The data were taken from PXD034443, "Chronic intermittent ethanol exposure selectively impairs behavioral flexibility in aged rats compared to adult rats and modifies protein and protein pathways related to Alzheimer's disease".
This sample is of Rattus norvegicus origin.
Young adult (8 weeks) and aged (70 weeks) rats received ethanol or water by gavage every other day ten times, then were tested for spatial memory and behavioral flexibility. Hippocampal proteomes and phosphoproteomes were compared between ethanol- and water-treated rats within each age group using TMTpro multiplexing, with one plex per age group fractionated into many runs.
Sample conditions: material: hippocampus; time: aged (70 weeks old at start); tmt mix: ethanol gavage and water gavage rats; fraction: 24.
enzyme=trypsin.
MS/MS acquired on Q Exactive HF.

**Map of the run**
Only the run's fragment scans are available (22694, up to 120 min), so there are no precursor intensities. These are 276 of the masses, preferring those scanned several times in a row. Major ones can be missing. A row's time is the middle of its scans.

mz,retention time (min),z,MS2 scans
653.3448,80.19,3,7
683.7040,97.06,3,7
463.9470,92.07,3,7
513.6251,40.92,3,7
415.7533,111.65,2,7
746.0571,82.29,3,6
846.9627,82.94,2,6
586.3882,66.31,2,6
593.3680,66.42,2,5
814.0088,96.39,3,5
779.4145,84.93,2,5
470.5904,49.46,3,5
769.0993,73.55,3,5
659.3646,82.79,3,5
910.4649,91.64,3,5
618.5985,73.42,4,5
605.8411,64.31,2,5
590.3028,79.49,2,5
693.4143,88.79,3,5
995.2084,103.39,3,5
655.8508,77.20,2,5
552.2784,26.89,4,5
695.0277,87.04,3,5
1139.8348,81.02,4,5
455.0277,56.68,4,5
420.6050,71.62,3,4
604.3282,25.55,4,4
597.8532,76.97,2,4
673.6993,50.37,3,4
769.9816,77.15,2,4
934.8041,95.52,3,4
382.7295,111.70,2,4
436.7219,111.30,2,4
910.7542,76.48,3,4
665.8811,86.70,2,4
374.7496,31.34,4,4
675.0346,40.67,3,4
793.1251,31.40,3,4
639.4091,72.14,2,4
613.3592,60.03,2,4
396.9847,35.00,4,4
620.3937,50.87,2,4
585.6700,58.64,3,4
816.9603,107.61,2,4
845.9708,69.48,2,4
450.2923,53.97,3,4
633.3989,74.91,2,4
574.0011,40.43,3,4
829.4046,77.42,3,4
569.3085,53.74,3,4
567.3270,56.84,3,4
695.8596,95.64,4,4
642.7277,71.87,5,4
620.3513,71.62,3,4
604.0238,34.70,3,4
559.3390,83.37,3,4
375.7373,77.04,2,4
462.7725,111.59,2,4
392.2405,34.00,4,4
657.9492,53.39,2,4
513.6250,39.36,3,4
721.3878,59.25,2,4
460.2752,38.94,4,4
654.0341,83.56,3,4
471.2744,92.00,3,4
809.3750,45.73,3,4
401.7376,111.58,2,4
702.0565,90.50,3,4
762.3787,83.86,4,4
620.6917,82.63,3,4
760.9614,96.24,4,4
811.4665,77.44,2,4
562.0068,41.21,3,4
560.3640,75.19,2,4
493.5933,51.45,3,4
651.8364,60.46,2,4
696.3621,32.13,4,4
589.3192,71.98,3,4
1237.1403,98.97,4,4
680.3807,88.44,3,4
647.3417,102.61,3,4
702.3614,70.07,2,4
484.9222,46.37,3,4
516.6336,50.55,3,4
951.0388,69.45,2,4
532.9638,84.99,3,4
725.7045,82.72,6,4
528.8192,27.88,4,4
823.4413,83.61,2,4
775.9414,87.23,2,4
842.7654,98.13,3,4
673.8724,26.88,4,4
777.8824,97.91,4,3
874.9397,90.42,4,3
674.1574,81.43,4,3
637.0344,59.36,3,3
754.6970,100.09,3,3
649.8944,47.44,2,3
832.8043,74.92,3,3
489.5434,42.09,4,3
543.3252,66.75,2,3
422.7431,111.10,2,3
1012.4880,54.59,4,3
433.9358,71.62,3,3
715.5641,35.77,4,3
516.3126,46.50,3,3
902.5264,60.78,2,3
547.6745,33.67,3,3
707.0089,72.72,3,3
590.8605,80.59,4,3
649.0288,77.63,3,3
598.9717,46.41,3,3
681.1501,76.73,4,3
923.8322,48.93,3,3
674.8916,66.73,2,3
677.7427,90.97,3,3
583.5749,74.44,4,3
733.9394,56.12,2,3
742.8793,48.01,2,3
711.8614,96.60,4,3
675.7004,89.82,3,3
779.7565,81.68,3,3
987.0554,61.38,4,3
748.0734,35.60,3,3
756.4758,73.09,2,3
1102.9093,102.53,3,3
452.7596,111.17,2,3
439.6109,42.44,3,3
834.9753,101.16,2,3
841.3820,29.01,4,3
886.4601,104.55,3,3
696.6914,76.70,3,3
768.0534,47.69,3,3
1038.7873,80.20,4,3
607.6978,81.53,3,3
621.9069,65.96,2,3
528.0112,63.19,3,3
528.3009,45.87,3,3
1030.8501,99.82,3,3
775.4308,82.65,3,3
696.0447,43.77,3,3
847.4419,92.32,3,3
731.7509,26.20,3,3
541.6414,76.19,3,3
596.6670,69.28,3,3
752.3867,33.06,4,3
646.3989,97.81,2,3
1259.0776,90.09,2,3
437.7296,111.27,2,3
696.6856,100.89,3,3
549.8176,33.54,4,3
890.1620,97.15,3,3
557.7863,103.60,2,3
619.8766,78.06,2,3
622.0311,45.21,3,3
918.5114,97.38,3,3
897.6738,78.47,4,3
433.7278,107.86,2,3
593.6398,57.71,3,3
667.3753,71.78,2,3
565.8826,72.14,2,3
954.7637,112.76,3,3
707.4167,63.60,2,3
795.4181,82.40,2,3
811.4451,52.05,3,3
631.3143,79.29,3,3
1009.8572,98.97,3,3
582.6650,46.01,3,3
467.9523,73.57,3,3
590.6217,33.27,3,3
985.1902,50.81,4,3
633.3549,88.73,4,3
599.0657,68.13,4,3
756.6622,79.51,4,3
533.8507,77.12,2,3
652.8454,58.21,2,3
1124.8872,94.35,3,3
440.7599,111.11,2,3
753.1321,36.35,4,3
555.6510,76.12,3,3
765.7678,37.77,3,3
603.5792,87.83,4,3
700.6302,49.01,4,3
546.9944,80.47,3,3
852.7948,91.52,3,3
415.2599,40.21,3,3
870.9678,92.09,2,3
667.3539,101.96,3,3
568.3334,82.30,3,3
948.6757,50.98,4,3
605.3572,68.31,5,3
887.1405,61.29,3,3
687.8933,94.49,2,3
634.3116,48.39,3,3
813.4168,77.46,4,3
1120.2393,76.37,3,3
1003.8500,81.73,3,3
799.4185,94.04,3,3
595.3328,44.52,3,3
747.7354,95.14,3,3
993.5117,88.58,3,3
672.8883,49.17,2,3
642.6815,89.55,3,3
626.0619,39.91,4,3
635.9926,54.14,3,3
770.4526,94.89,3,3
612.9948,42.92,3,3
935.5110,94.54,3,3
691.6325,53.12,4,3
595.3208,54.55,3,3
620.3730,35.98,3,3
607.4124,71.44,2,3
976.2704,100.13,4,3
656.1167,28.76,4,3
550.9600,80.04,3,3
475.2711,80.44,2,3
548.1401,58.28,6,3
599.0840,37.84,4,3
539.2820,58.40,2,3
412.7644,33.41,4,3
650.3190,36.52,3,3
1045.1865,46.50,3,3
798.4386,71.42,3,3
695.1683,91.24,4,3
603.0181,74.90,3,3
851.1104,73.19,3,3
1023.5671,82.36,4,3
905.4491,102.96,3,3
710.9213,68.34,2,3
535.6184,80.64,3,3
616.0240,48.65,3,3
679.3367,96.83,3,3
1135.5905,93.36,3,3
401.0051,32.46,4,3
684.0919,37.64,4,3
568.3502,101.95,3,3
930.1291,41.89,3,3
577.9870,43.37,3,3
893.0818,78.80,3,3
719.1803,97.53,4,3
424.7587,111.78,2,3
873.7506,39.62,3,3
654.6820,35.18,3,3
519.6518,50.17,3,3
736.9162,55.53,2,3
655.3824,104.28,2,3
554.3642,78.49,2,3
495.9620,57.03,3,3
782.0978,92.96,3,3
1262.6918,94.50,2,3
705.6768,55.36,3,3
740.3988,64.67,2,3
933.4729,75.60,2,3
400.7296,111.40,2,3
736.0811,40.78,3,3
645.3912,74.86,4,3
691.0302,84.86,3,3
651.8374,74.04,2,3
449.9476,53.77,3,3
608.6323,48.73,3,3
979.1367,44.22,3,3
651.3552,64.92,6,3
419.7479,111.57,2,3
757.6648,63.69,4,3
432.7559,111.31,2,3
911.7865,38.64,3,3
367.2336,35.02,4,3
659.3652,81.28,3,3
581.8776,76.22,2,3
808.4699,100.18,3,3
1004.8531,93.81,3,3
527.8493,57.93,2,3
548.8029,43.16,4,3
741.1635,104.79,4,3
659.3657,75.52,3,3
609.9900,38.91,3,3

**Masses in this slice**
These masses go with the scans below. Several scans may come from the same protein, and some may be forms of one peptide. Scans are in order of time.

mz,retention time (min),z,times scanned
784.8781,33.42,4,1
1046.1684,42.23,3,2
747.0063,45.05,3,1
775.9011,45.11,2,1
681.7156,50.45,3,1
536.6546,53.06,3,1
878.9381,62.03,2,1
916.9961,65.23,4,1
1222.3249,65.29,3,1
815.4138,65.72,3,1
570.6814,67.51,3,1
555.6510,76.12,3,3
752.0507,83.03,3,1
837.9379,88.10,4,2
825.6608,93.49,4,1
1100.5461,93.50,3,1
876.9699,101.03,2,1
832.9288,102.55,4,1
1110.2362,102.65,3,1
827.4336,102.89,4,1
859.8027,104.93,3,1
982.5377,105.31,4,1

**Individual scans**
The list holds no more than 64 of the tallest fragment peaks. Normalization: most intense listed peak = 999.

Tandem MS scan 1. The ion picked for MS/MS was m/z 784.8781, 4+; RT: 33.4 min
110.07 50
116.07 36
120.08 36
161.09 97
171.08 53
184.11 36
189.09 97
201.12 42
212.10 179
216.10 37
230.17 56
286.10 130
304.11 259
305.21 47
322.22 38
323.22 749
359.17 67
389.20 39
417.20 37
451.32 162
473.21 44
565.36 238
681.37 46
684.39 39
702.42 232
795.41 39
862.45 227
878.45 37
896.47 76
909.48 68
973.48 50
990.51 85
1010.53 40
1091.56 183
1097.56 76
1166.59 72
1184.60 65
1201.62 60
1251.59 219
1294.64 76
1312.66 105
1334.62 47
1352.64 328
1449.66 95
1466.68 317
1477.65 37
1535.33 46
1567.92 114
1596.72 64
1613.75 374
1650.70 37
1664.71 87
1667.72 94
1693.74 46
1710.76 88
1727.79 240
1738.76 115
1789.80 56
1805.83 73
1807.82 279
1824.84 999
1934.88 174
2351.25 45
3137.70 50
Peak identities: 451.32 y1, 565.36 y2, 702.42 y3, 862.45 y4, 990.51 y5, 1091.56 y6, 1251.59 y7, 1352.64 y8, 1466.68 y9, 1613.75 y10, 1727.79 y11, 1824.84 y12, 909.48 b6, 1010.53 b7, 1097.56 b8, 1184.60 b9, 1312.66 b10, 973.48 y5-NH3, 1334.62 y8-H2O, 1449.66 y9-NH3, 1596.72 y10-NH3, 1710.76 y11-NH3, 1807.82 y12-NH3, 1934.88 y13-H2O, 1166.59 b9-H2O, 1294.64 b10-H2O, 161.09 int. TS-CO, 171.08 int. TS-H2O, 184.11 int. PN-CO, 189.09 int. TS, 212.10 int. PN, 216.10 int. SQ, 359.17 int. PNF, 417.20 int. SDLT, 473.21 int. PNFN, 110.07 imm(H), 120.08 imm(F), 305.21 intact tag
Sequence: [TMTpro]-TSDLTSTSSQPNFNTC[Carbamidomethyl]TQC[Carbamidomethyl]HNK[TMTpro], probability 99%
Protein: Protein bassoon (Bsn, O88778)

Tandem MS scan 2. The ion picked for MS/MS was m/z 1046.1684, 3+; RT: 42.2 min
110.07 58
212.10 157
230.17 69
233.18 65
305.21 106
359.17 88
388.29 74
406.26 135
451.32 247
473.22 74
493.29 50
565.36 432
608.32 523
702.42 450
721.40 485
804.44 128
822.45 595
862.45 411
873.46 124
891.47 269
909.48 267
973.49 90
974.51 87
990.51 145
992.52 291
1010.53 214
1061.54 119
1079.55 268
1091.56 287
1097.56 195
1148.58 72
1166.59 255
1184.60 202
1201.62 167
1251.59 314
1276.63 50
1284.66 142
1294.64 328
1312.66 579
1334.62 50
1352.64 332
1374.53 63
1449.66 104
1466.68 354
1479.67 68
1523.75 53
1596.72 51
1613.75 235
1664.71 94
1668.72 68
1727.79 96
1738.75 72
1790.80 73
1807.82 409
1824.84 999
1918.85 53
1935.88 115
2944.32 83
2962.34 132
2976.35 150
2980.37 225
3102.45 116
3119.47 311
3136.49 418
The same neutral mass as scan 1, in a different charge state, but 9 min later. The peaks in common include that scan's y5, y6, y7, y8, y9, y10, y11 and y12.
Peak identities: 451.32 y1, 565.36 y2, 702.42 y3, 862.45 y4, 990.51 y5, 1091.56 y6, 1251.59 y7, 1352.64 y8, 1466.68 y9, 1613.75 y10, 1727.79 y11, 1824.84 y12, 406.26 b1, 493.29 b2, 608.32 b3, 721.40 b4, 822.45 b5, 909.48 b6, 1010.53 b7, 1097.56 b8, 1184.60 b9, 1312.66 b10, 1523.75 b12, 973.49 y5-NH3, 1334.62 y8-H2O, 1449.66 y9-NH3, 1596.72 y10-NH3, 1807.82 y12-NH3, 1935.88 y13-NH3, 804.44 b5-H2O, 891.47 b6-H2O, 992.52 b7-H2O, 1079.55 b8-H2O, 1166.59 b9-H2O, 1294.64 b10-H2O, 1284.66 a10, 3136.49 parent, 212.10 int. PN, 359.17 int. PNF, 473.22 int. PNFN, 110.07 imm(H), 305.21 intact tag
Sequence: [TMTpro]-TSDLTSTSSQPNFNTC[Carbamidomethyl]TQC[Carbamidomethyl]HNK[TMTpro], probability 99%
Protein: Protein bassoon (Bsn, O88778)

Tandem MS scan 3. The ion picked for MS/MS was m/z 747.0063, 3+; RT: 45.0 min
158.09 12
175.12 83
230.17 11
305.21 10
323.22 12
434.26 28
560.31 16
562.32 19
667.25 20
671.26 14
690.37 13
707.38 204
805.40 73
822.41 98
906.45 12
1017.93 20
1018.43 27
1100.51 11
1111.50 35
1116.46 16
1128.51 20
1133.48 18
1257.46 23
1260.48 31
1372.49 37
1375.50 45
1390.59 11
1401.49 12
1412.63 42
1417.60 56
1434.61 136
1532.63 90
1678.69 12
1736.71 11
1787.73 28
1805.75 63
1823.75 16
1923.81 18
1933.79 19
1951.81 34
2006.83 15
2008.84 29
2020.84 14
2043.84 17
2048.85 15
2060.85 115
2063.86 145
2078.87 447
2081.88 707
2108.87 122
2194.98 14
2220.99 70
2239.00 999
Peak identities: 175.12 y1, 560.31 y5, 707.38 y6, 822.41 y7, 1111.50 y10, 1434.61 y13, 1805.75 y16, 434.26 b1, 562.32 b2, 690.37 b3, 805.40 b4, 906.45 b5, 1128.51 b7, 1417.60 b10, 1532.63 b11, 1736.71 b13, 1823.75 b14, 1951.81 b15, 158.09 y1-NH3, 1787.73 y16-H2O, 1933.79 b15-H2O, 1100.51 a7, 1923.81 a15, 2239.00 parent, 305.21 intact tag
Sequence: [TMTpro]-EQQDTAESSDDFGSQLR + a sodium ion in place of a proton (+21.982 Da) (site open), probability 90%
Protein: Protein bassoon (Bsn, O88778)

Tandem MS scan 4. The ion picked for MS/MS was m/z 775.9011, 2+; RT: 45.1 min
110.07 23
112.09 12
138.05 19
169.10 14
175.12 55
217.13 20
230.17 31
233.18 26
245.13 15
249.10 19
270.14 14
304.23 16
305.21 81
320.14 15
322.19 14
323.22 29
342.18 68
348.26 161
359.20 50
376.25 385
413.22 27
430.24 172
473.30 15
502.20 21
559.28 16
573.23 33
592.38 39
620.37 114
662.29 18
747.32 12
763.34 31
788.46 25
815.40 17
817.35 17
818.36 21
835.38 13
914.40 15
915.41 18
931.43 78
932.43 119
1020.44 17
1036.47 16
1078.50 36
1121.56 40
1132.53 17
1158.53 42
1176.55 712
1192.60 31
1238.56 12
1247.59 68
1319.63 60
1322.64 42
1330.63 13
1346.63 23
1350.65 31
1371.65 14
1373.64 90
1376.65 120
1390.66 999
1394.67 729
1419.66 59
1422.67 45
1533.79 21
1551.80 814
Peak identities: 175.12 y1, 359.20 y3, 430.24 y4, 559.28 y5, 662.29 y6, 763.34 y7, 931.43 y9, 1078.50 y10, 376.25 b1, 473.30 b2, 620.37 b3, 788.46 b5, 1121.56 b8, 1192.60 b9, 342.18 y3-NH3, 413.22 y4-NH3, 817.35 y8-NH3, 914.40 y9-NH3, 1158.53 y11-NH3, 348.26 a1, 592.38 a3, 270.14 int. PAT, 502.20 int. PATCE, 573.23 int. PATCEA, 112.09 imm(R-NH3), 305.21 intact tag
Sequence: [TMTpro]-APFPATCEAPSR, probability 99%
Protein: Protein bassoon (Bsn, O88778)

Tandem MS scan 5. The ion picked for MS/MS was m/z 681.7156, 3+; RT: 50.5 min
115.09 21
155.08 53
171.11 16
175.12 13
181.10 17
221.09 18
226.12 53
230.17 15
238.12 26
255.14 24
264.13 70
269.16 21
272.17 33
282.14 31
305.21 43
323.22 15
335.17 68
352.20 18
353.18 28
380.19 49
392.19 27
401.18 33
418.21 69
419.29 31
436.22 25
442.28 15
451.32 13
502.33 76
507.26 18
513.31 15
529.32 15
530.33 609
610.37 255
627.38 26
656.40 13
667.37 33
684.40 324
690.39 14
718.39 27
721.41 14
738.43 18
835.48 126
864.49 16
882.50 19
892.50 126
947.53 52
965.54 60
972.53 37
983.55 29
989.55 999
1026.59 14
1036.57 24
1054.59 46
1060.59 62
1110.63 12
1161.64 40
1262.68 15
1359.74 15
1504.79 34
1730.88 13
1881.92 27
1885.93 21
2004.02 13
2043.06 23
Peak identities: 175.12 y1, 272.17 y2, 442.28 y4, 513.31 y5, 610.37 y6, 738.43 y7, 835.48 y8, 892.50 y9, 989.55 y10, 1060.59 y11, 1161.64 y12, 1262.68 y13, 1359.74 y14, 530.33 b2, 627.38 b3, 684.40 b4, 882.50 b6, 983.55 b7, 1054.59 b8, 255.14 y2-NH3, 972.53 y10-NH3, 667.37 b4-NH3, 864.49 b6-H2O, 965.54 b7-H2O, 1036.57 b8-H2O, 502.33 a2, 656.40 a4, 1026.59 a8, 155.08 int. PG, 171.11 int. GL, 226.12 int. QP, 353.18 int. PGPT, 380.19 int. QPGP, 305.21 intact tag
Sequence: [TMTpro]-PQPGPTTAPGPQPAGLPR, probability 99%
Protein: Protein bassoon (Bsn, O88778)

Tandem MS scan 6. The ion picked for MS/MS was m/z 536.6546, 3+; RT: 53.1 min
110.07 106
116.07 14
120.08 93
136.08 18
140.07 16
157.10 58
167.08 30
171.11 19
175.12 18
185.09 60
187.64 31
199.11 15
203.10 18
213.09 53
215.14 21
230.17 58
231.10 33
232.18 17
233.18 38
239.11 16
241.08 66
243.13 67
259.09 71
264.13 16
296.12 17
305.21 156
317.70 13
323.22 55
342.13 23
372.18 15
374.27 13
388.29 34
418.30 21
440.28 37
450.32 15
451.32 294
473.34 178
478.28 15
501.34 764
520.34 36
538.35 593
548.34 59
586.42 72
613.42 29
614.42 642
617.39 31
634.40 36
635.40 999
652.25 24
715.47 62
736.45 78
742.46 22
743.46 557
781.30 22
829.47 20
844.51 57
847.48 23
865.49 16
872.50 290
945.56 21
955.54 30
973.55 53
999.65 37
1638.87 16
Peak identities: 451.32 y1, 538.35 y2, 635.40 y3, 736.45 y4, 865.49 y5, 501.34 b2, 614.42 b3, 743.46 b4, 872.50 b5, 973.55 b6, 520.34 y2-H2O, 617.39 y3-H2O, 847.48 y5-H2O, 955.54 b6-H2O, 374.27 a1, 473.34 a2, 586.42 a3, 715.47 a4, 844.51 a5, 945.56 a6, 157.10 int. PS-CO, 167.08 int. PS-H2O, 171.11 int. TP-CO, 185.09 int. PS, 199.11 int. TP, 203.10 int. ET-CO, 213.09 int. ET-H2O, 215.14 int. LE-CO, 231.10 int. ET, 241.08 int. EE-H2O, 243.13 int. LE, 259.09 int. EE, 372.18 int. LEE, 305.21 intact tag
Sequence: [TMTpro]-PVLEETPSK[TMTpro], probability 99%
Protein: Epidermal growth factor receptor pathway substrate 15 (Eps15, A0A8I5YC99)

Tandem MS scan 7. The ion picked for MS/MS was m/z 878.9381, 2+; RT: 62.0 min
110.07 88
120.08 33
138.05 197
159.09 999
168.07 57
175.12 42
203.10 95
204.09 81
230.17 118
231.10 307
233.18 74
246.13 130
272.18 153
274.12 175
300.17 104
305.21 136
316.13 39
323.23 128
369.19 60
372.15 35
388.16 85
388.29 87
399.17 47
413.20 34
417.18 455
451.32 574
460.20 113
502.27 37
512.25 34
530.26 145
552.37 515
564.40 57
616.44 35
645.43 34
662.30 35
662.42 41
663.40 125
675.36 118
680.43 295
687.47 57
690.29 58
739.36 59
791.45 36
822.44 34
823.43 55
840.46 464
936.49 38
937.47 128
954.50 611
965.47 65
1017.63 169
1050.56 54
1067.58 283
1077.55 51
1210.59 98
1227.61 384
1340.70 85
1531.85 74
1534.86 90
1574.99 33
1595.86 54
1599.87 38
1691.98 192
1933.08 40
Peak identities: 451.32 y1, 552.37 y2, 680.43 y3, 840.46 y4, 954.50 y5, 1067.58 y6, 1227.61 y7, 1340.70 y8, 231.10 b2, 417.18 b3, 530.26 b4, 690.29 b5, 662.42 y3-H2O, 663.40 y3-NH3, 822.44 y4-H2O, 823.43 y4-NH3, 936.49 y5-H2O, 937.47 y5-NH3, 1050.56 y6-NH3, 1210.59 y7-NH3, 399.17 b3-H2O, 512.25 b4-H2O, 203.10 a2, 502.27 a4, 662.30 a5, 246.13 int. LC[Carbamidomethyl]-CO, 272.18 int. WL-CO, 274.12 int. LC[Carbamidomethyl], 300.17 int. WL, 316.13 int. EW, 388.16 int. C[Carbamidomethyl]LN, 460.20 int. WLC[Carbamidomethyl], 159.09 imm(W), 305.21 intact tag
Sequence: TEWLC[Carbamidomethyl]LNC[Carbamidomethyl]QTK[TMTpro], probability 99%
Protein: Protein bassoon (Bsn, O88778)

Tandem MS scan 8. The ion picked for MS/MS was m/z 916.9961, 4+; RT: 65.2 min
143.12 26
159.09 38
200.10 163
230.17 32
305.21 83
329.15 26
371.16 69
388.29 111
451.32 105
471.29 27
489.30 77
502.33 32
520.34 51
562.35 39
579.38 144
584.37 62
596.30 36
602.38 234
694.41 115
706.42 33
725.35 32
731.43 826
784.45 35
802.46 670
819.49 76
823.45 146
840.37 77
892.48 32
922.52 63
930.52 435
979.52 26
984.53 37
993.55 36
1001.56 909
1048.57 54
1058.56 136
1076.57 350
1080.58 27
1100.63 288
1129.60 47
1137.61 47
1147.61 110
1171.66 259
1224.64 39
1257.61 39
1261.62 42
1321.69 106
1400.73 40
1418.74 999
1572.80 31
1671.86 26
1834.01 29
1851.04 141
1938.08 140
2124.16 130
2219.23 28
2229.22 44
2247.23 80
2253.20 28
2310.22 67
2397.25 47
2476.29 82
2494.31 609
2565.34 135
Peak identities: 451.32 y1, 579.38 y2, 694.41 y3, 823.45 y4, 922.52 y5, 993.55 y6, 1080.58 y7, 1137.61 y8, 1224.64 y9, 1321.69 y10, 1418.74 y11, 1851.04 y12, 1938.08 y13, 2124.16 y14, 2253.20 y15, 2310.22 y16, 2397.25 y17, 2494.31 y18, 2565.34 y19, 489.30 b2, 602.38 b3, 731.43 b4, 802.46 b5, 930.52 b6, 1001.56 b7, 1100.63 b8, 1171.66 b9, 2247.23 b16, 562.35 y2-NH3, 1400.73 y11-H2O, 1834.01 y12-NH3, 2476.29 y18-H2O, 471.29 b2-H2O, 584.37 b3-H2O, 784.45 b5-H2O, 984.53 b7-NH3, 2229.22 b16-H2O, 2219.23 a16, 200.10 int. AQ, 329.15 int. EAQ, 371.16 int. PSGE, 502.33 int. SK[TMTpro]-H2O, 520.34 int. SK[TMTpro], 706.42 int. WSK[TMTpro], 159.09 imm(W), 305.21 intact tag
Sequence: [TMTpro]-PSLEAQAVAPSGEWSK[TMTpro]PPSGSAVEDQK[TMTpro], probability 99%
Protein: Protein bassoon (Bsn, O88778)

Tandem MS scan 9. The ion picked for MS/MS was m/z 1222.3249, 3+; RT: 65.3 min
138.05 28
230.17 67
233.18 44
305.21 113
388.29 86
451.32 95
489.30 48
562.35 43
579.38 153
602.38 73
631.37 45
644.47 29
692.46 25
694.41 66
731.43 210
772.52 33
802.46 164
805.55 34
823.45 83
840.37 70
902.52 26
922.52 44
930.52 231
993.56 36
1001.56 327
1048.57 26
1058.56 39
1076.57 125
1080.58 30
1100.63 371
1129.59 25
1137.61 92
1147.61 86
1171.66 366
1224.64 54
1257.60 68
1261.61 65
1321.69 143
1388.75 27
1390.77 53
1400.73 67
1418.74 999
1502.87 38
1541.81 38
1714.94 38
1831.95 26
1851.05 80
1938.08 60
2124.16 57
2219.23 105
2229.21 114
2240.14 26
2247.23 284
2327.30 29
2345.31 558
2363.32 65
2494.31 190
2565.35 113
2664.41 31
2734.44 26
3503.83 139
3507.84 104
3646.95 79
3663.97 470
The same neutral mass as scan 8, at another charge and at about the same time. Recurring here: scan 8's y9, y10, y11, y12, y13, y14, y18 and y19.
Peak identities: 451.32 y1, 579.38 y2, 694.41 y3, 823.45 y4, 922.52 y5, 993.56 y6, 1080.58 y7, 1137.61 y8, 1224.64 y9, 1321.69 y10, 1418.74 y11, 1851.05 y12, 1938.08 y13, 2124.16 y14, 2494.31 y18, 2565.35 y19, 2664.41 y20, 489.30 b2, 602.38 b3, 731.43 b4, 802.46 b5, 930.52 b6, 1001.56 b7, 1100.63 b8, 1171.66 b9, 1541.81 b13, 2247.23 b16, 562.35 y2-NH3, 1400.73 y11-H2O, 2229.21 b16-H2O, 902.52 a6, 2219.23 a16, 305.21 intact tag
Sequence: [TMTpro]-PSLEAQAVAPSGEWSK[TMTpro]PPSGSAVEDQK[TMTpro], probability 99%
Protein: Protein bassoon (Bsn, O88778)

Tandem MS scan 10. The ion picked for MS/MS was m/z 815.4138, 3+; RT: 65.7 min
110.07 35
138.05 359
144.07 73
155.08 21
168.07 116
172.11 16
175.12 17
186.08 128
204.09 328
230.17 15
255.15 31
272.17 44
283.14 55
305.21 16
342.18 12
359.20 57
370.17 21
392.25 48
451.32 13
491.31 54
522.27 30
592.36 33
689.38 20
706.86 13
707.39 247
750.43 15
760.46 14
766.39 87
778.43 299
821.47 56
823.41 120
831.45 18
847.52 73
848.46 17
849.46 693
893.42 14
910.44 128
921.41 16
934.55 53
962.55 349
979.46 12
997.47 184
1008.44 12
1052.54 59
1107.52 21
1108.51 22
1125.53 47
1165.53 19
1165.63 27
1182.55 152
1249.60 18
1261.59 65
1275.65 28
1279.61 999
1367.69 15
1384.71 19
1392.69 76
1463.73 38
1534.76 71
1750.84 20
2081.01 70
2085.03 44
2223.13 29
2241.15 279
Peak identities: 175.12 y1, 272.17 y2, 359.20 y3, 522.27 y4, 766.39 y6, 823.41 y7, 910.44 y8, 997.47 y9, 1125.53 y10, 1182.55 y11, 1279.61 y12, 1392.69 y13, 1463.73 y14, 1534.76 y15, 1750.84 y17, 392.25 b1, 491.31 b2, 592.36 b3, 707.39 b4, 778.43 b5, 849.46 b6, 962.55 b7, 255.15 y2-NH3, 342.18 y3-NH3, 893.42 y8-NH3, 979.46 y9-H2O, 1107.52 y10-H2O, 1108.51 y10-NH3, 1165.53 y11-NH3, 1261.59 y12-H2O, 689.38 b4-H2O, 831.45 b6-H2O, 750.43 a5, 821.47 a6, 934.55 a7, 138.05 oxonium HexNAc fragment, 144.07 oxonium HexNAc fragment, 168.07 oxonium HexNAc-2H2O, 186.08 oxonium HexNAc-H2O, 204.09 oxonium HexNAc, 2241.15 Y0, 155.08 int. PG, 283.14 int. PGQ, 370.17 int. PGQS, 305.21 intact tag
Sequence: [TMTpro]-SVTDAALPGQSSGPFYSPR and O-linked sugar of composition HexNAc1 (+203.079 Da), position not fixed by the fragments, probability 90%
Protein: Protein bassoon (Bsn, O88778)

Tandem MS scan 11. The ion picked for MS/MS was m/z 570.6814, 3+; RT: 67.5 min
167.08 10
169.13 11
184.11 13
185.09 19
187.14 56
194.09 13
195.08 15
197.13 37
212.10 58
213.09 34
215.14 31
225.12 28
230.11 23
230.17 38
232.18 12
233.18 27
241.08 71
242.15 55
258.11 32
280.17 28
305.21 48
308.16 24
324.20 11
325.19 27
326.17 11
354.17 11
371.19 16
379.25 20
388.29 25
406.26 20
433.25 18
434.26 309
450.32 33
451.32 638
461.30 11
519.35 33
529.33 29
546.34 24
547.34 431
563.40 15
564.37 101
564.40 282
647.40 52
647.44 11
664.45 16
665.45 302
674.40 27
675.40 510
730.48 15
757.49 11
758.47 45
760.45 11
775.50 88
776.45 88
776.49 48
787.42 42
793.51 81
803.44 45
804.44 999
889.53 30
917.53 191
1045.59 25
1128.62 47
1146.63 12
Peak identities: 451.32 y1, 564.40 y2, 665.45 y3, 793.51 y4, 434.26 b1, 547.34 b2, 675.40 b3, 804.44 b4, 917.53 b5, 1045.59 b6, 1146.63 b7, 647.44 y3-H2O, 775.50 y4-H2O, 776.49 y4-NH3, 529.33 b2-H2O, 787.42 b4-NH3, 1128.62 b7-H2O, 406.26 a1, 519.35 a2, 647.40 a3, 776.45 a4, 889.53 a5, 187.14 int. TI-CO, 197.13 int. TI-H2O, 212.10 int. QT-H2O, 215.14 int. TI, 230.11 int. QT, 242.15 int. LQ, 258.11 int. QE, 371.19 int. LQE, 305.21 intact tag
Sequence: [TMTpro]-ELQELQTIK[TMTpro], probability 99%
Protein: Protein bassoon (Bsn, O88778)

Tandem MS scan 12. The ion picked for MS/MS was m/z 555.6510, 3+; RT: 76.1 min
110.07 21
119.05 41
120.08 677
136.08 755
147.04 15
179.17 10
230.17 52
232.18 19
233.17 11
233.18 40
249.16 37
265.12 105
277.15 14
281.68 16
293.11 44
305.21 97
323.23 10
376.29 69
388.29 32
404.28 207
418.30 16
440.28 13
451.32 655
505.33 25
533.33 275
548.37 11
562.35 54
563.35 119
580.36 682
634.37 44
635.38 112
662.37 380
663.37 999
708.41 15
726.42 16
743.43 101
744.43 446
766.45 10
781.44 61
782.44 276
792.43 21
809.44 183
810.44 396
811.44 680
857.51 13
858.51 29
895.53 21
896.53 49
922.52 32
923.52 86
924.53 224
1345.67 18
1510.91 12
Peak identities: 451.32 y1, 580.36 y2, 743.43 y3, 404.28 b1, 533.33 b2, 662.37 b3, 809.44 b4, 922.52 b5, 562.35 y2-H2O, 281.68 y2-H2O^2+, 376.29 a1, 505.33 a2, 634.37 a3, 781.44 a4, 249.16 int. LY-CO, 265.12 int. YE-CO, 277.15 int. LY, 293.11 int. YE, 120.08 imm(F), 136.08 imm(Y), 305.21 intact tag
Sequence: [TMTpro]-VEEFLYEK[TMTpro], probability 99%
Protein: Endophilin-B2 (Sh3glb2, Q5PPJ9)

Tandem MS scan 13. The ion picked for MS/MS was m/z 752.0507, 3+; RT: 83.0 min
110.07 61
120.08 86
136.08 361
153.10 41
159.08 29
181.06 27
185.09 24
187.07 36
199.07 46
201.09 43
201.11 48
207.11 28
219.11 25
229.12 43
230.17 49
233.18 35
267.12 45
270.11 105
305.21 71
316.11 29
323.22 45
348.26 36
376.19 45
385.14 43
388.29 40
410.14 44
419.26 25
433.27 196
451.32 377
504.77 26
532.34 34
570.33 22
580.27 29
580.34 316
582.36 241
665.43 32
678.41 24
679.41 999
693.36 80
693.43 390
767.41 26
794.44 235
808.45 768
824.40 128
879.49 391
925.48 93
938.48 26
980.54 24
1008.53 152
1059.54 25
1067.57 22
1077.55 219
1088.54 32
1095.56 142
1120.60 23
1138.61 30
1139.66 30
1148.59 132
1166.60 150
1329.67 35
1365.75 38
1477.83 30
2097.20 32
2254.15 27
Peak identities: 451.32 y1, 582.36 y2, 679.41 y3, 794.44 y4, 925.48 y5, 1088.54 y6, 433.27 b1, 580.34 b2, 693.43 b3, 808.45 b4, 879.49 b5, 1008.53 b6, 1095.56 b7, 1166.60 b8, 1329.67 b9, 1077.55 b7-H2O, 1148.59 b8-H2O, 665.43 a3, 980.54 a6, 1067.57 a7, 1138.61 a8, 2254.15 parent, 159.08 int. SA, 187.07 int. N[Deamidated]A, 201.09 int. AE, 229.12 int. LN[Deamidated], 316.11 int. N[Deamidated]AE, 376.19 int. FLN[Deamidated], 410.14 int. YMD, 120.08 imm(F), 136.08 imm(Y), 305.21 intact tag
Sequence: [TMTpro]-QFLN[Deamidated]AESAYMDPMK[TMTpro], probability 99%
Protein: Protein bassoon (Bsn, O88778)

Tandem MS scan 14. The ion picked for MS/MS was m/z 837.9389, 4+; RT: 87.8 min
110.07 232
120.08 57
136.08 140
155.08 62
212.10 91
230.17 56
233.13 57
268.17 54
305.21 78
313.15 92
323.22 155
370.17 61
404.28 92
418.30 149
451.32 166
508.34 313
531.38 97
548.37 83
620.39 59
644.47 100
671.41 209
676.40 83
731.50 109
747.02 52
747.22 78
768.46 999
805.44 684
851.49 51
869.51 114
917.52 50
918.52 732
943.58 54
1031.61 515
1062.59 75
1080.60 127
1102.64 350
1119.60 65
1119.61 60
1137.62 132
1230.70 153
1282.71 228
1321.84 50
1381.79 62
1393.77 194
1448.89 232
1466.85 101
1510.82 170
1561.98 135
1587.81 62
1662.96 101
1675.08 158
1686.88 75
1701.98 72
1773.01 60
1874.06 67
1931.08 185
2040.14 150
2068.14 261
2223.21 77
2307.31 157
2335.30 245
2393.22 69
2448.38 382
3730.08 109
Peak identities: 451.32 y1, 508.34 y2, 671.41 y3, 768.46 y4, 869.51 y5, 1080.60 y7, 1137.62 y8, 404.28 b1, 676.40 b4, 805.44 b5, 918.52 b6, 1031.61 b7, 1102.64 b8, 1230.70 b9, 1393.77 b10, 851.49 y5-H2O, 1062.59 y7-H2O, 1119.61 y8-H2O, 155.08 int. GP, 212.10 int. PN, 268.17 int. LGP, 313.15 int. PNT, 370.17 int. GPNT, 136.08 imm(Y), 305.21 intact tag
Sequence: [TMTpro]-VTNGELLAQYM[Oxidation]AEAASELGPNTPYGK[TMTpro], probability 99%
Protein: Endophilin-B2 (Sh3glb2, Q5PPJ9)

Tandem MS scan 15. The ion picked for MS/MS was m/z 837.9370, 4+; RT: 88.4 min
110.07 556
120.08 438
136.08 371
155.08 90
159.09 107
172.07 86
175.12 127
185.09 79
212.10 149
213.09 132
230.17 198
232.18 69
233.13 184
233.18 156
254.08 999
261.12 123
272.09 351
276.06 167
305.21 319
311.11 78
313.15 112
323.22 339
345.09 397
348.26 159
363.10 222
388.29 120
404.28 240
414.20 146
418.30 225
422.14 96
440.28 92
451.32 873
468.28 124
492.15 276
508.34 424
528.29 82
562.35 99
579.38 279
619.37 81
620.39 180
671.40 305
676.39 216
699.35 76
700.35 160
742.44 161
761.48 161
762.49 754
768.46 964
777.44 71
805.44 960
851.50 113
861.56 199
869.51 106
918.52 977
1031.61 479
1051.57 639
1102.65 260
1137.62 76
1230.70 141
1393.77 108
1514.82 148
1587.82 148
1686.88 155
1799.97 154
Same precursor as scan 14. The peaks in common include scan 14's b9, b10, y1, y2, y3, y4, y5 and y8.
Peak identities: 451.32 y1, 508.34 y2, 671.40 y3, 768.46 y4, 869.51 y5, 1137.62 y8, 404.28 b1, 619.37 b3, 676.39 b4, 805.44 b5, 918.52 b6, 1031.61 b7, 1102.65 b8, 1230.70 b9, 1393.77 b10, 851.50 y5-H2O, 777.44 a5, 313.15 int. PNT, 414.20 int. NGEL, 136.08 imm(Y), 305.21 intact tag
Sequence: [TMTpro]-VTNGELLAQYM[Oxidation]AEAASELGPNTPYGK[TMTpro], probability 99%
Protein: Endophilin-B2 (Sh3glb2, Q5PPJ9)

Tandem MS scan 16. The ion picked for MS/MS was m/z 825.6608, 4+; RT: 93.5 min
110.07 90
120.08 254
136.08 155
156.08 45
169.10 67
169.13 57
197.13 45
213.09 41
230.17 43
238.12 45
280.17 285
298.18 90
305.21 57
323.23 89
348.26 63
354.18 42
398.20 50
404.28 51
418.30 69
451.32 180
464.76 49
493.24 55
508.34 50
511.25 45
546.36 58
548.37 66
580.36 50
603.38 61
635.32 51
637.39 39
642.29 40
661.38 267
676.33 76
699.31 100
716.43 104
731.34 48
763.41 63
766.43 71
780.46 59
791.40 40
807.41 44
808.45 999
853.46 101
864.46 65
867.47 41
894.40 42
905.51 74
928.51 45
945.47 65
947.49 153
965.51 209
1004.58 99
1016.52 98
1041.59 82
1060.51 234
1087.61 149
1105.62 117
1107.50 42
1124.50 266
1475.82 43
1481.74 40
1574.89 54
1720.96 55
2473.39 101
Peak identities: 676.33 y7, 945.47 y10, 418.30 b1, 546.36 b2, 603.38 b3, 763.41 b4, 864.46 b5, 965.51 b6, 1481.74 b11, 947.49 b6-H2O, 120.08 imm(F), 136.08 imm(Y), 305.21 intact tag
Sequence: [TMTpro]-LQGC[Carbamidomethyl]TTPAGQYVDYPASAAVPATPSGPTAF, probability 90%
Protein: Protein bassoon (Bsn, O88778)

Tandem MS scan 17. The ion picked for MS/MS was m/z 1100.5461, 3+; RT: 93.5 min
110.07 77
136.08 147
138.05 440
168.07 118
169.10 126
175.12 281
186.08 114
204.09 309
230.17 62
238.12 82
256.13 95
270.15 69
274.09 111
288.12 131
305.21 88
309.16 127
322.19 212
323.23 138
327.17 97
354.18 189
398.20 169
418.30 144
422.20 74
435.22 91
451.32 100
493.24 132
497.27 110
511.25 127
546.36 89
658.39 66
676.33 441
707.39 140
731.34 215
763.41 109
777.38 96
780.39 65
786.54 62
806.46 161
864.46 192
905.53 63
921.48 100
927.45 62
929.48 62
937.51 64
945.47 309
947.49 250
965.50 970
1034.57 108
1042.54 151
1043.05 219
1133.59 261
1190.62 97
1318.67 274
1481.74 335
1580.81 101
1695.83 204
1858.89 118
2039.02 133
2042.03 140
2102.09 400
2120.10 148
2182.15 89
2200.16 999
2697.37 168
The same neutral mass as scan 16, in a different charge state and at about the same time. The peaks in common include that scan's b1, b2, b4, b5, b6, b11, y7 and y10.
Peak identities: 435.22 y4, 676.33 y7, 777.38 y8, 945.47 y10, 418.30 b1, 546.36 b2, 763.41 b4, 864.46 b5, 965.50 b6, 1133.59 b8, 1190.62 b9, 1318.67 b10, 1481.74 b11, 1580.81 b12, 1695.83 b13, 1858.89 b14, 927.45 y10-H2O, 947.49 b6-H2O, 937.51 a6, 238.12 int. PAS-H2O, 256.13 int. PAS, 270.15 int. TPA, 327.17 int. TPAG, 354.18 int. PAGQ, 398.20 int. PASAA, 497.27 int. PASAAV, 511.25 int. PATPSG, 136.08 imm(Y), 305.21 intact tag
Sequence: [TMTpro]-LQGC[Carbamidomethyl]TTPAGQYVDYPASAAVPATPSGPTAF, probability 99%
Protein: Protein bassoon (Bsn, O88778)

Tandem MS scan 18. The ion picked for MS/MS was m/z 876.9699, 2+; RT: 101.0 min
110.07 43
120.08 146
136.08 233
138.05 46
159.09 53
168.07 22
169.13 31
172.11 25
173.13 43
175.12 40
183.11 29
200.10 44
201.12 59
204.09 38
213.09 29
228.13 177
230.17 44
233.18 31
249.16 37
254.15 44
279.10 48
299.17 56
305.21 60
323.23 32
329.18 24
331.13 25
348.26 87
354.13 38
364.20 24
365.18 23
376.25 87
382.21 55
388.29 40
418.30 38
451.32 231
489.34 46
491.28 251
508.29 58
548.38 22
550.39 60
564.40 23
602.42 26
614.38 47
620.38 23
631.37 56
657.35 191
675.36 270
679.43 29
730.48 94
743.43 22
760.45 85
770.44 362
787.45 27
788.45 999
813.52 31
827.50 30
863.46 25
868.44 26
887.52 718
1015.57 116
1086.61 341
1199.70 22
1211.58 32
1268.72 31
Peak identities: 354.13 y3, 376.25 b1, 491.28 b2, 675.36 b4, 788.45 b5, 887.52 b6, 1015.57 b7, 1086.61 b8, 1199.70 b9, 657.35 b4-H2O, 770.44 b5-H2O, 1268.72 b10-H2O, 348.26 a1, 760.45 a5, 172.11 int. QA-CO, 173.13 int. SI-CO, 183.11 int. SI-H2O, 200.10 int. QA, 201.12 int. SI, 213.09 int. DP, 228.13 int. VQ, 279.10 int. YD, 299.17 int. VQA, 136.08 imm(Y), 305.21 intact tag
Sequence: [TMTpro]-ADPSIVQALSLYDG, probability 99%
Protein: Neuronal calcium sensor 1 (Ncs1, P62168)

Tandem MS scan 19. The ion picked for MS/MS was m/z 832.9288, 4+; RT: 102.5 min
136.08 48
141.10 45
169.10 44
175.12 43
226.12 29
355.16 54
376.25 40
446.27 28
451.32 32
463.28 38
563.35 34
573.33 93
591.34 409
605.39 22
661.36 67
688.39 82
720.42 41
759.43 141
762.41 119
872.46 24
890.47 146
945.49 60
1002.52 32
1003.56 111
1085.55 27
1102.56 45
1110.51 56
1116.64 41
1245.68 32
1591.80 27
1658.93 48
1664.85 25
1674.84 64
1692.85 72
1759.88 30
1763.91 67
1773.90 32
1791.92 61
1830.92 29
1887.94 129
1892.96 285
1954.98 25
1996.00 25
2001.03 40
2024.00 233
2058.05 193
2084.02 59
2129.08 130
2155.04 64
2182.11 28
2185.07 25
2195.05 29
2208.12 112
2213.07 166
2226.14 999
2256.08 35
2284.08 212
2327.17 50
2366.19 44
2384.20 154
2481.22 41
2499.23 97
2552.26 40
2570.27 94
Peak identities: -
Sequence: no confident match

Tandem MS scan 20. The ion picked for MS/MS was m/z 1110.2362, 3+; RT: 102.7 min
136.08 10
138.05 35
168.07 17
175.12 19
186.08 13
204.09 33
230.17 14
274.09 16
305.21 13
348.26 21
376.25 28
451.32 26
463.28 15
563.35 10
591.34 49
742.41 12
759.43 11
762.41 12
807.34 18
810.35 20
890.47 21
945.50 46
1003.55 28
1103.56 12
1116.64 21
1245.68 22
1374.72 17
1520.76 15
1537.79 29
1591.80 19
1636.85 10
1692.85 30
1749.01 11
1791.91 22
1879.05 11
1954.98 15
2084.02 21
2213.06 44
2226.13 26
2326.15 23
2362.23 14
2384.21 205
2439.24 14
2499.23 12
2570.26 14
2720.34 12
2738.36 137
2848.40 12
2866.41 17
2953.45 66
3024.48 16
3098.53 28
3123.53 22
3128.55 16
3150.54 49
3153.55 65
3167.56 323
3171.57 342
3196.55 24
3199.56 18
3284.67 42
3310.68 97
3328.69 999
Peak identities: -
Sequence: no peptide assigned

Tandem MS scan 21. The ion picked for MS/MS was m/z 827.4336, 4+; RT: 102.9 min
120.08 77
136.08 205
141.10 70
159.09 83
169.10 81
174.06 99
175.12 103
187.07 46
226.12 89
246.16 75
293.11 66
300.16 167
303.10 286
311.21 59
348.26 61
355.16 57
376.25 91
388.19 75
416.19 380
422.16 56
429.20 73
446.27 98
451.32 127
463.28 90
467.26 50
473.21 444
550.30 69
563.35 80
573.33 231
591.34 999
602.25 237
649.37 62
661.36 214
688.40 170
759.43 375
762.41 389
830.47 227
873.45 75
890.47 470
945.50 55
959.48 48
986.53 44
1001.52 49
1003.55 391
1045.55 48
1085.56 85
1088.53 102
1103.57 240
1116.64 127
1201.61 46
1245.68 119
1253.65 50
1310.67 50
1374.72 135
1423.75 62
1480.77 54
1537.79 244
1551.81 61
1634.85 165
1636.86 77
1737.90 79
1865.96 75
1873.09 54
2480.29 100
Peak identities: 175.12 y1, 246.16 y2, 446.27 y4, 661.36 y6, 762.41 y7, 890.47 y8, 1003.55 y9, 1116.64 y10, 1245.68 y11, 1374.72 y12, 1537.79 y13, 1636.86 y14, 1737.90 y15, 1865.96 y17, 376.25 b1, 463.28 b2, 591.34 b3, 688.40 b4, 759.43 b5, 830.47 b6, 945.50 b7, 1103.57 b9, 873.45 y8-NH3, 986.53 y9-NH3, 1045.55 y20-NH3^2+, 573.33 b3-H2O, 1085.56 b9-H2O, 1253.65 b11-H2O, 1310.67 b12-H2O, 1423.75 b13-H2O, 1480.77 b14-H2O, 1551.81 b15-H2O, 348.26 a1, 563.35 a3, 141.10 int. PA-CO, 169.10 int. PA, 187.07 int. AD, 226.12 int. QP, 293.11 int. YE, 355.16 int. PAAD, 422.16 int. YEE, 467.26 int. PAGLGA, 136.08 imm(Y)
Sequence: [TMTpro]-ASQPAADGTPAGLGATVYEEILQTSQSIAR, probability 99%
Protein: Protein bassoon (Bsn, O88778)

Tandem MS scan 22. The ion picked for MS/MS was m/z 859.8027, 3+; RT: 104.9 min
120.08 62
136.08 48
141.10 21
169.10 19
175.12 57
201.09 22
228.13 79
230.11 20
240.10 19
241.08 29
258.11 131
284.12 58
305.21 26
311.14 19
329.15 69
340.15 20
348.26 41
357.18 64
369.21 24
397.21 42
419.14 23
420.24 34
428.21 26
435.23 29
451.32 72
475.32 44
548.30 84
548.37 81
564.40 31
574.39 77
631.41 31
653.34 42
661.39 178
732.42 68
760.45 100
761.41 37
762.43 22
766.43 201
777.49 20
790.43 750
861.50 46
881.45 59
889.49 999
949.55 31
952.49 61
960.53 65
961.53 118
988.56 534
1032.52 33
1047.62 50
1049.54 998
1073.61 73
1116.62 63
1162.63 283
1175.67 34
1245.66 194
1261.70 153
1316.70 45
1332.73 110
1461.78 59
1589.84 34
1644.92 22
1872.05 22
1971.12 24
Peak identities: 175.12 y1, 653.34 y5, 766.43 y6, 881.45 y7, 952.49 y8, 1049.54 y9, 1162.63 y10, 1261.70 y11, 1332.73 y12, 1461.78 y13, 1589.84 y14, 420.24 b1, 548.30 b2, 661.39 b3, 790.43 b4, 889.49 b5, 988.56 b6, 1116.62 b7, 1245.66 b8, 1316.70 b9, 1032.52 y9-NH3, 762.43 a4, 861.50 a5, 141.10 int. PA-CO, 169.10 int. PA, 201.09 int. EA, 228.13 int. VQ, 230.11 int. QE-CO, 240.10 int. QE-H2O, 258.11 int. QE, 284.12 int. PAD, 311.14 int. QEA-H2O, 329.15 int. QEA, 357.18 int. VQE, 397.21 int. LPAD, 428.21 int. VQEA, 120.08 imm(F), 305.21 intact tag
Sequence: [TMTpro]-DQLEVVQEAVLPADIMFSLR, probability 99%
Protein: Chondroitin sulfate proteoglycan 4 (Cspg4, Q00657)

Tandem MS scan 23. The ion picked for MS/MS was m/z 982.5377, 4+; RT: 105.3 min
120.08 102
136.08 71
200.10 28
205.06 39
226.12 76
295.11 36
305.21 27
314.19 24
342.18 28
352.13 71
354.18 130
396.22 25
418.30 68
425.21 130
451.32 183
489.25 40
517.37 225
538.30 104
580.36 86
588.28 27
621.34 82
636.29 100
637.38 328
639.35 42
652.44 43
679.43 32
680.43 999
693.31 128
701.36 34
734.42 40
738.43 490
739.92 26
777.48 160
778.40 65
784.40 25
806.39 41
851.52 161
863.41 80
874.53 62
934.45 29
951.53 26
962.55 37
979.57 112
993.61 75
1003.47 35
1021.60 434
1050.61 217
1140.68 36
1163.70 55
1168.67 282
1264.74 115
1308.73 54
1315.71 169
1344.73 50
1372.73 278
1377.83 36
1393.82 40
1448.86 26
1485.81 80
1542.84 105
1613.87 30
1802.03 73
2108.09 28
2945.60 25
Peak identities: 451.32 y1, 580.36 y2, 637.38 y3, 738.43 y4, 851.52 y5, 979.57 y6, 1050.61 y7, 1163.70 y8, 1264.74 y9, 1377.83 y10, 1448.86 y11, 1802.03 y14, 418.30 b1, 517.37 b2, 680.43 b3, 777.48 b4, 874.53 b5, 1021.60 b6, 1168.67 b7, 1315.71 b8, 1372.73 b9, 1485.81 b10, 1542.84 b11, 1613.87 b12, 962.55 y6-NH3, 1308.73 b9-CH4SO, 2108.09 b16-H2O, 652.44 a3, 993.61 a6, 1140.68 a7, 1344.73 a9, 200.10 int. QA, 205.06 int. M[Oxidation]G, 226.12 int. PQ, 295.11 int. FM[Oxidation], 342.18 int. PPF, 352.13 int. FM[Oxidation]G, 354.18 int. PQQ, 425.21 int. PQQA, 489.25 int. PPFF, 538.30 int. PQQAI, 636.29 int. PPFFM[Oxidation], 639.35 int. PQQAIT, 693.31 int. PPFFM[Oxidation]G, 120.08 imm(F), 136.08 imm(Y), 305.21 intact tag
Sequence: [TMTpro]-LVYPPFFM[Oxidation]GLGASVYYPQQAITIAQITGEK[TMTpro], probability 99%
Protein: MICOS complex subunit (Apoo, M0R7V3)

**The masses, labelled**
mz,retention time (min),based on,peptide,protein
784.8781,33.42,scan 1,[TMTpro]-TSDLTSTSSQPNFNTC[Carbamidomethyl]TQC[Carbamidomethyl]HNK[TMTpro],Bsn
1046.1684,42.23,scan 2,[TMTpro]-TSDLTSTSSQPNFNTC[Carbamidomethyl]TQC[Carbamidomethyl]HNK[TMTpro],Bsn
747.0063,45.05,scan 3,[TMTpro]-EQQDTAESSDDFGSQLR with a sodium ion in place of a proton (+21.982 Da); the site is not settled,Bsn
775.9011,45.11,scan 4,[TMTpro]-APFPATCEAPSR,Bsn
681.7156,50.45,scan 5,[TMTpro]-PQPGPTTAPGPQPAGLPR,Bsn
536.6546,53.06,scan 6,[TMTpro]-PVLEETPSK[TMTpro],Eps15
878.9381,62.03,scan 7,TEWLC[Carbamidomethyl]LNC[Carbamidomethyl]QTK[TMTpro],Bsn
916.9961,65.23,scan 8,[TMTpro]-PSLEAQAVAPSGEWSK[TMTpro]PPSGSAVEDQK[TMTpro],Bsn
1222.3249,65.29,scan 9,[TMTpro]-PSLEAQAVAPSGEWSK[TMTpro]PPSGSAVEDQK[TMTpro],Bsn
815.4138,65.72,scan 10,"[TMTpro]-SVTDAALPGQSSGPFYSPR, carrying O-linked sugar of composition HexNAc1 (+203.079 Da) at an undetermined site",Bsn
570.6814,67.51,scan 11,[TMTpro]-ELQELQTIK[TMTpro],Bsn
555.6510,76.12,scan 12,[TMTpro]-VEEFLYEK[TMTpro],Sh3glb2
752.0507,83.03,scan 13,[TMTpro]-QFLN[Deamidated]AESAYMDPMK[TMTpro],Bsn
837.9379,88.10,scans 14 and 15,[TMTpro]-VTNGELLAQYM[Oxidation]AEAASELGPNTPYGK[TMTpro],Sh3glb2
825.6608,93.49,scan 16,[TMTpro]-LQGC[Carbamidomethyl]TTPAGQYVDYPASAAVPATPSGPTAF,Bsn
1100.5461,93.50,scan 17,[TMTpro]-LQGC[Carbamidomethyl]TTPAGQYVDYPASAAVPATPSGPTAF,Bsn
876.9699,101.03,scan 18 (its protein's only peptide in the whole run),[TMTpro]-ADPSIVQALSLYDG,Ncs1 (rests on one peptide)
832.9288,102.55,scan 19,unassigned,-
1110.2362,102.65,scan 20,unassigned,-
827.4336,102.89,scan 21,[TMTpro]-ASQPAADGTPAGLGATVYEEILQTSQSIAR,Bsn
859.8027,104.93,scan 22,[TMTpro]-DQLEVVQEAVLPADIMFSLR,Cspg4
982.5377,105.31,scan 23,[TMTpro]-LVYPPFFM[Oxidation]GLGASVYYPQQAITIAQITGEK[TMTpro],Apoo

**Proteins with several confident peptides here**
- Scans 1, 2, 3, 4, 5, 7, 8, 9, 10, 11, 13, 16, 17 and 21: 11 peptides of Protein bassoon (Bsn, O88778). These scans cover residues 172-193, 505-515, 730-756, 792-808, 1236-1265, 1285-1298, 1920-1938, 2409-2417, 2469-2480, 3016-3045 and 3835-3852 of its 3938 residues.
- Scans 12, 14 and 15: 2 peptides of Endophilin-B2 (Sh3glb2, Q5PPJ9). These scans cover residues 72-79 and 88-113 of its 404 residues.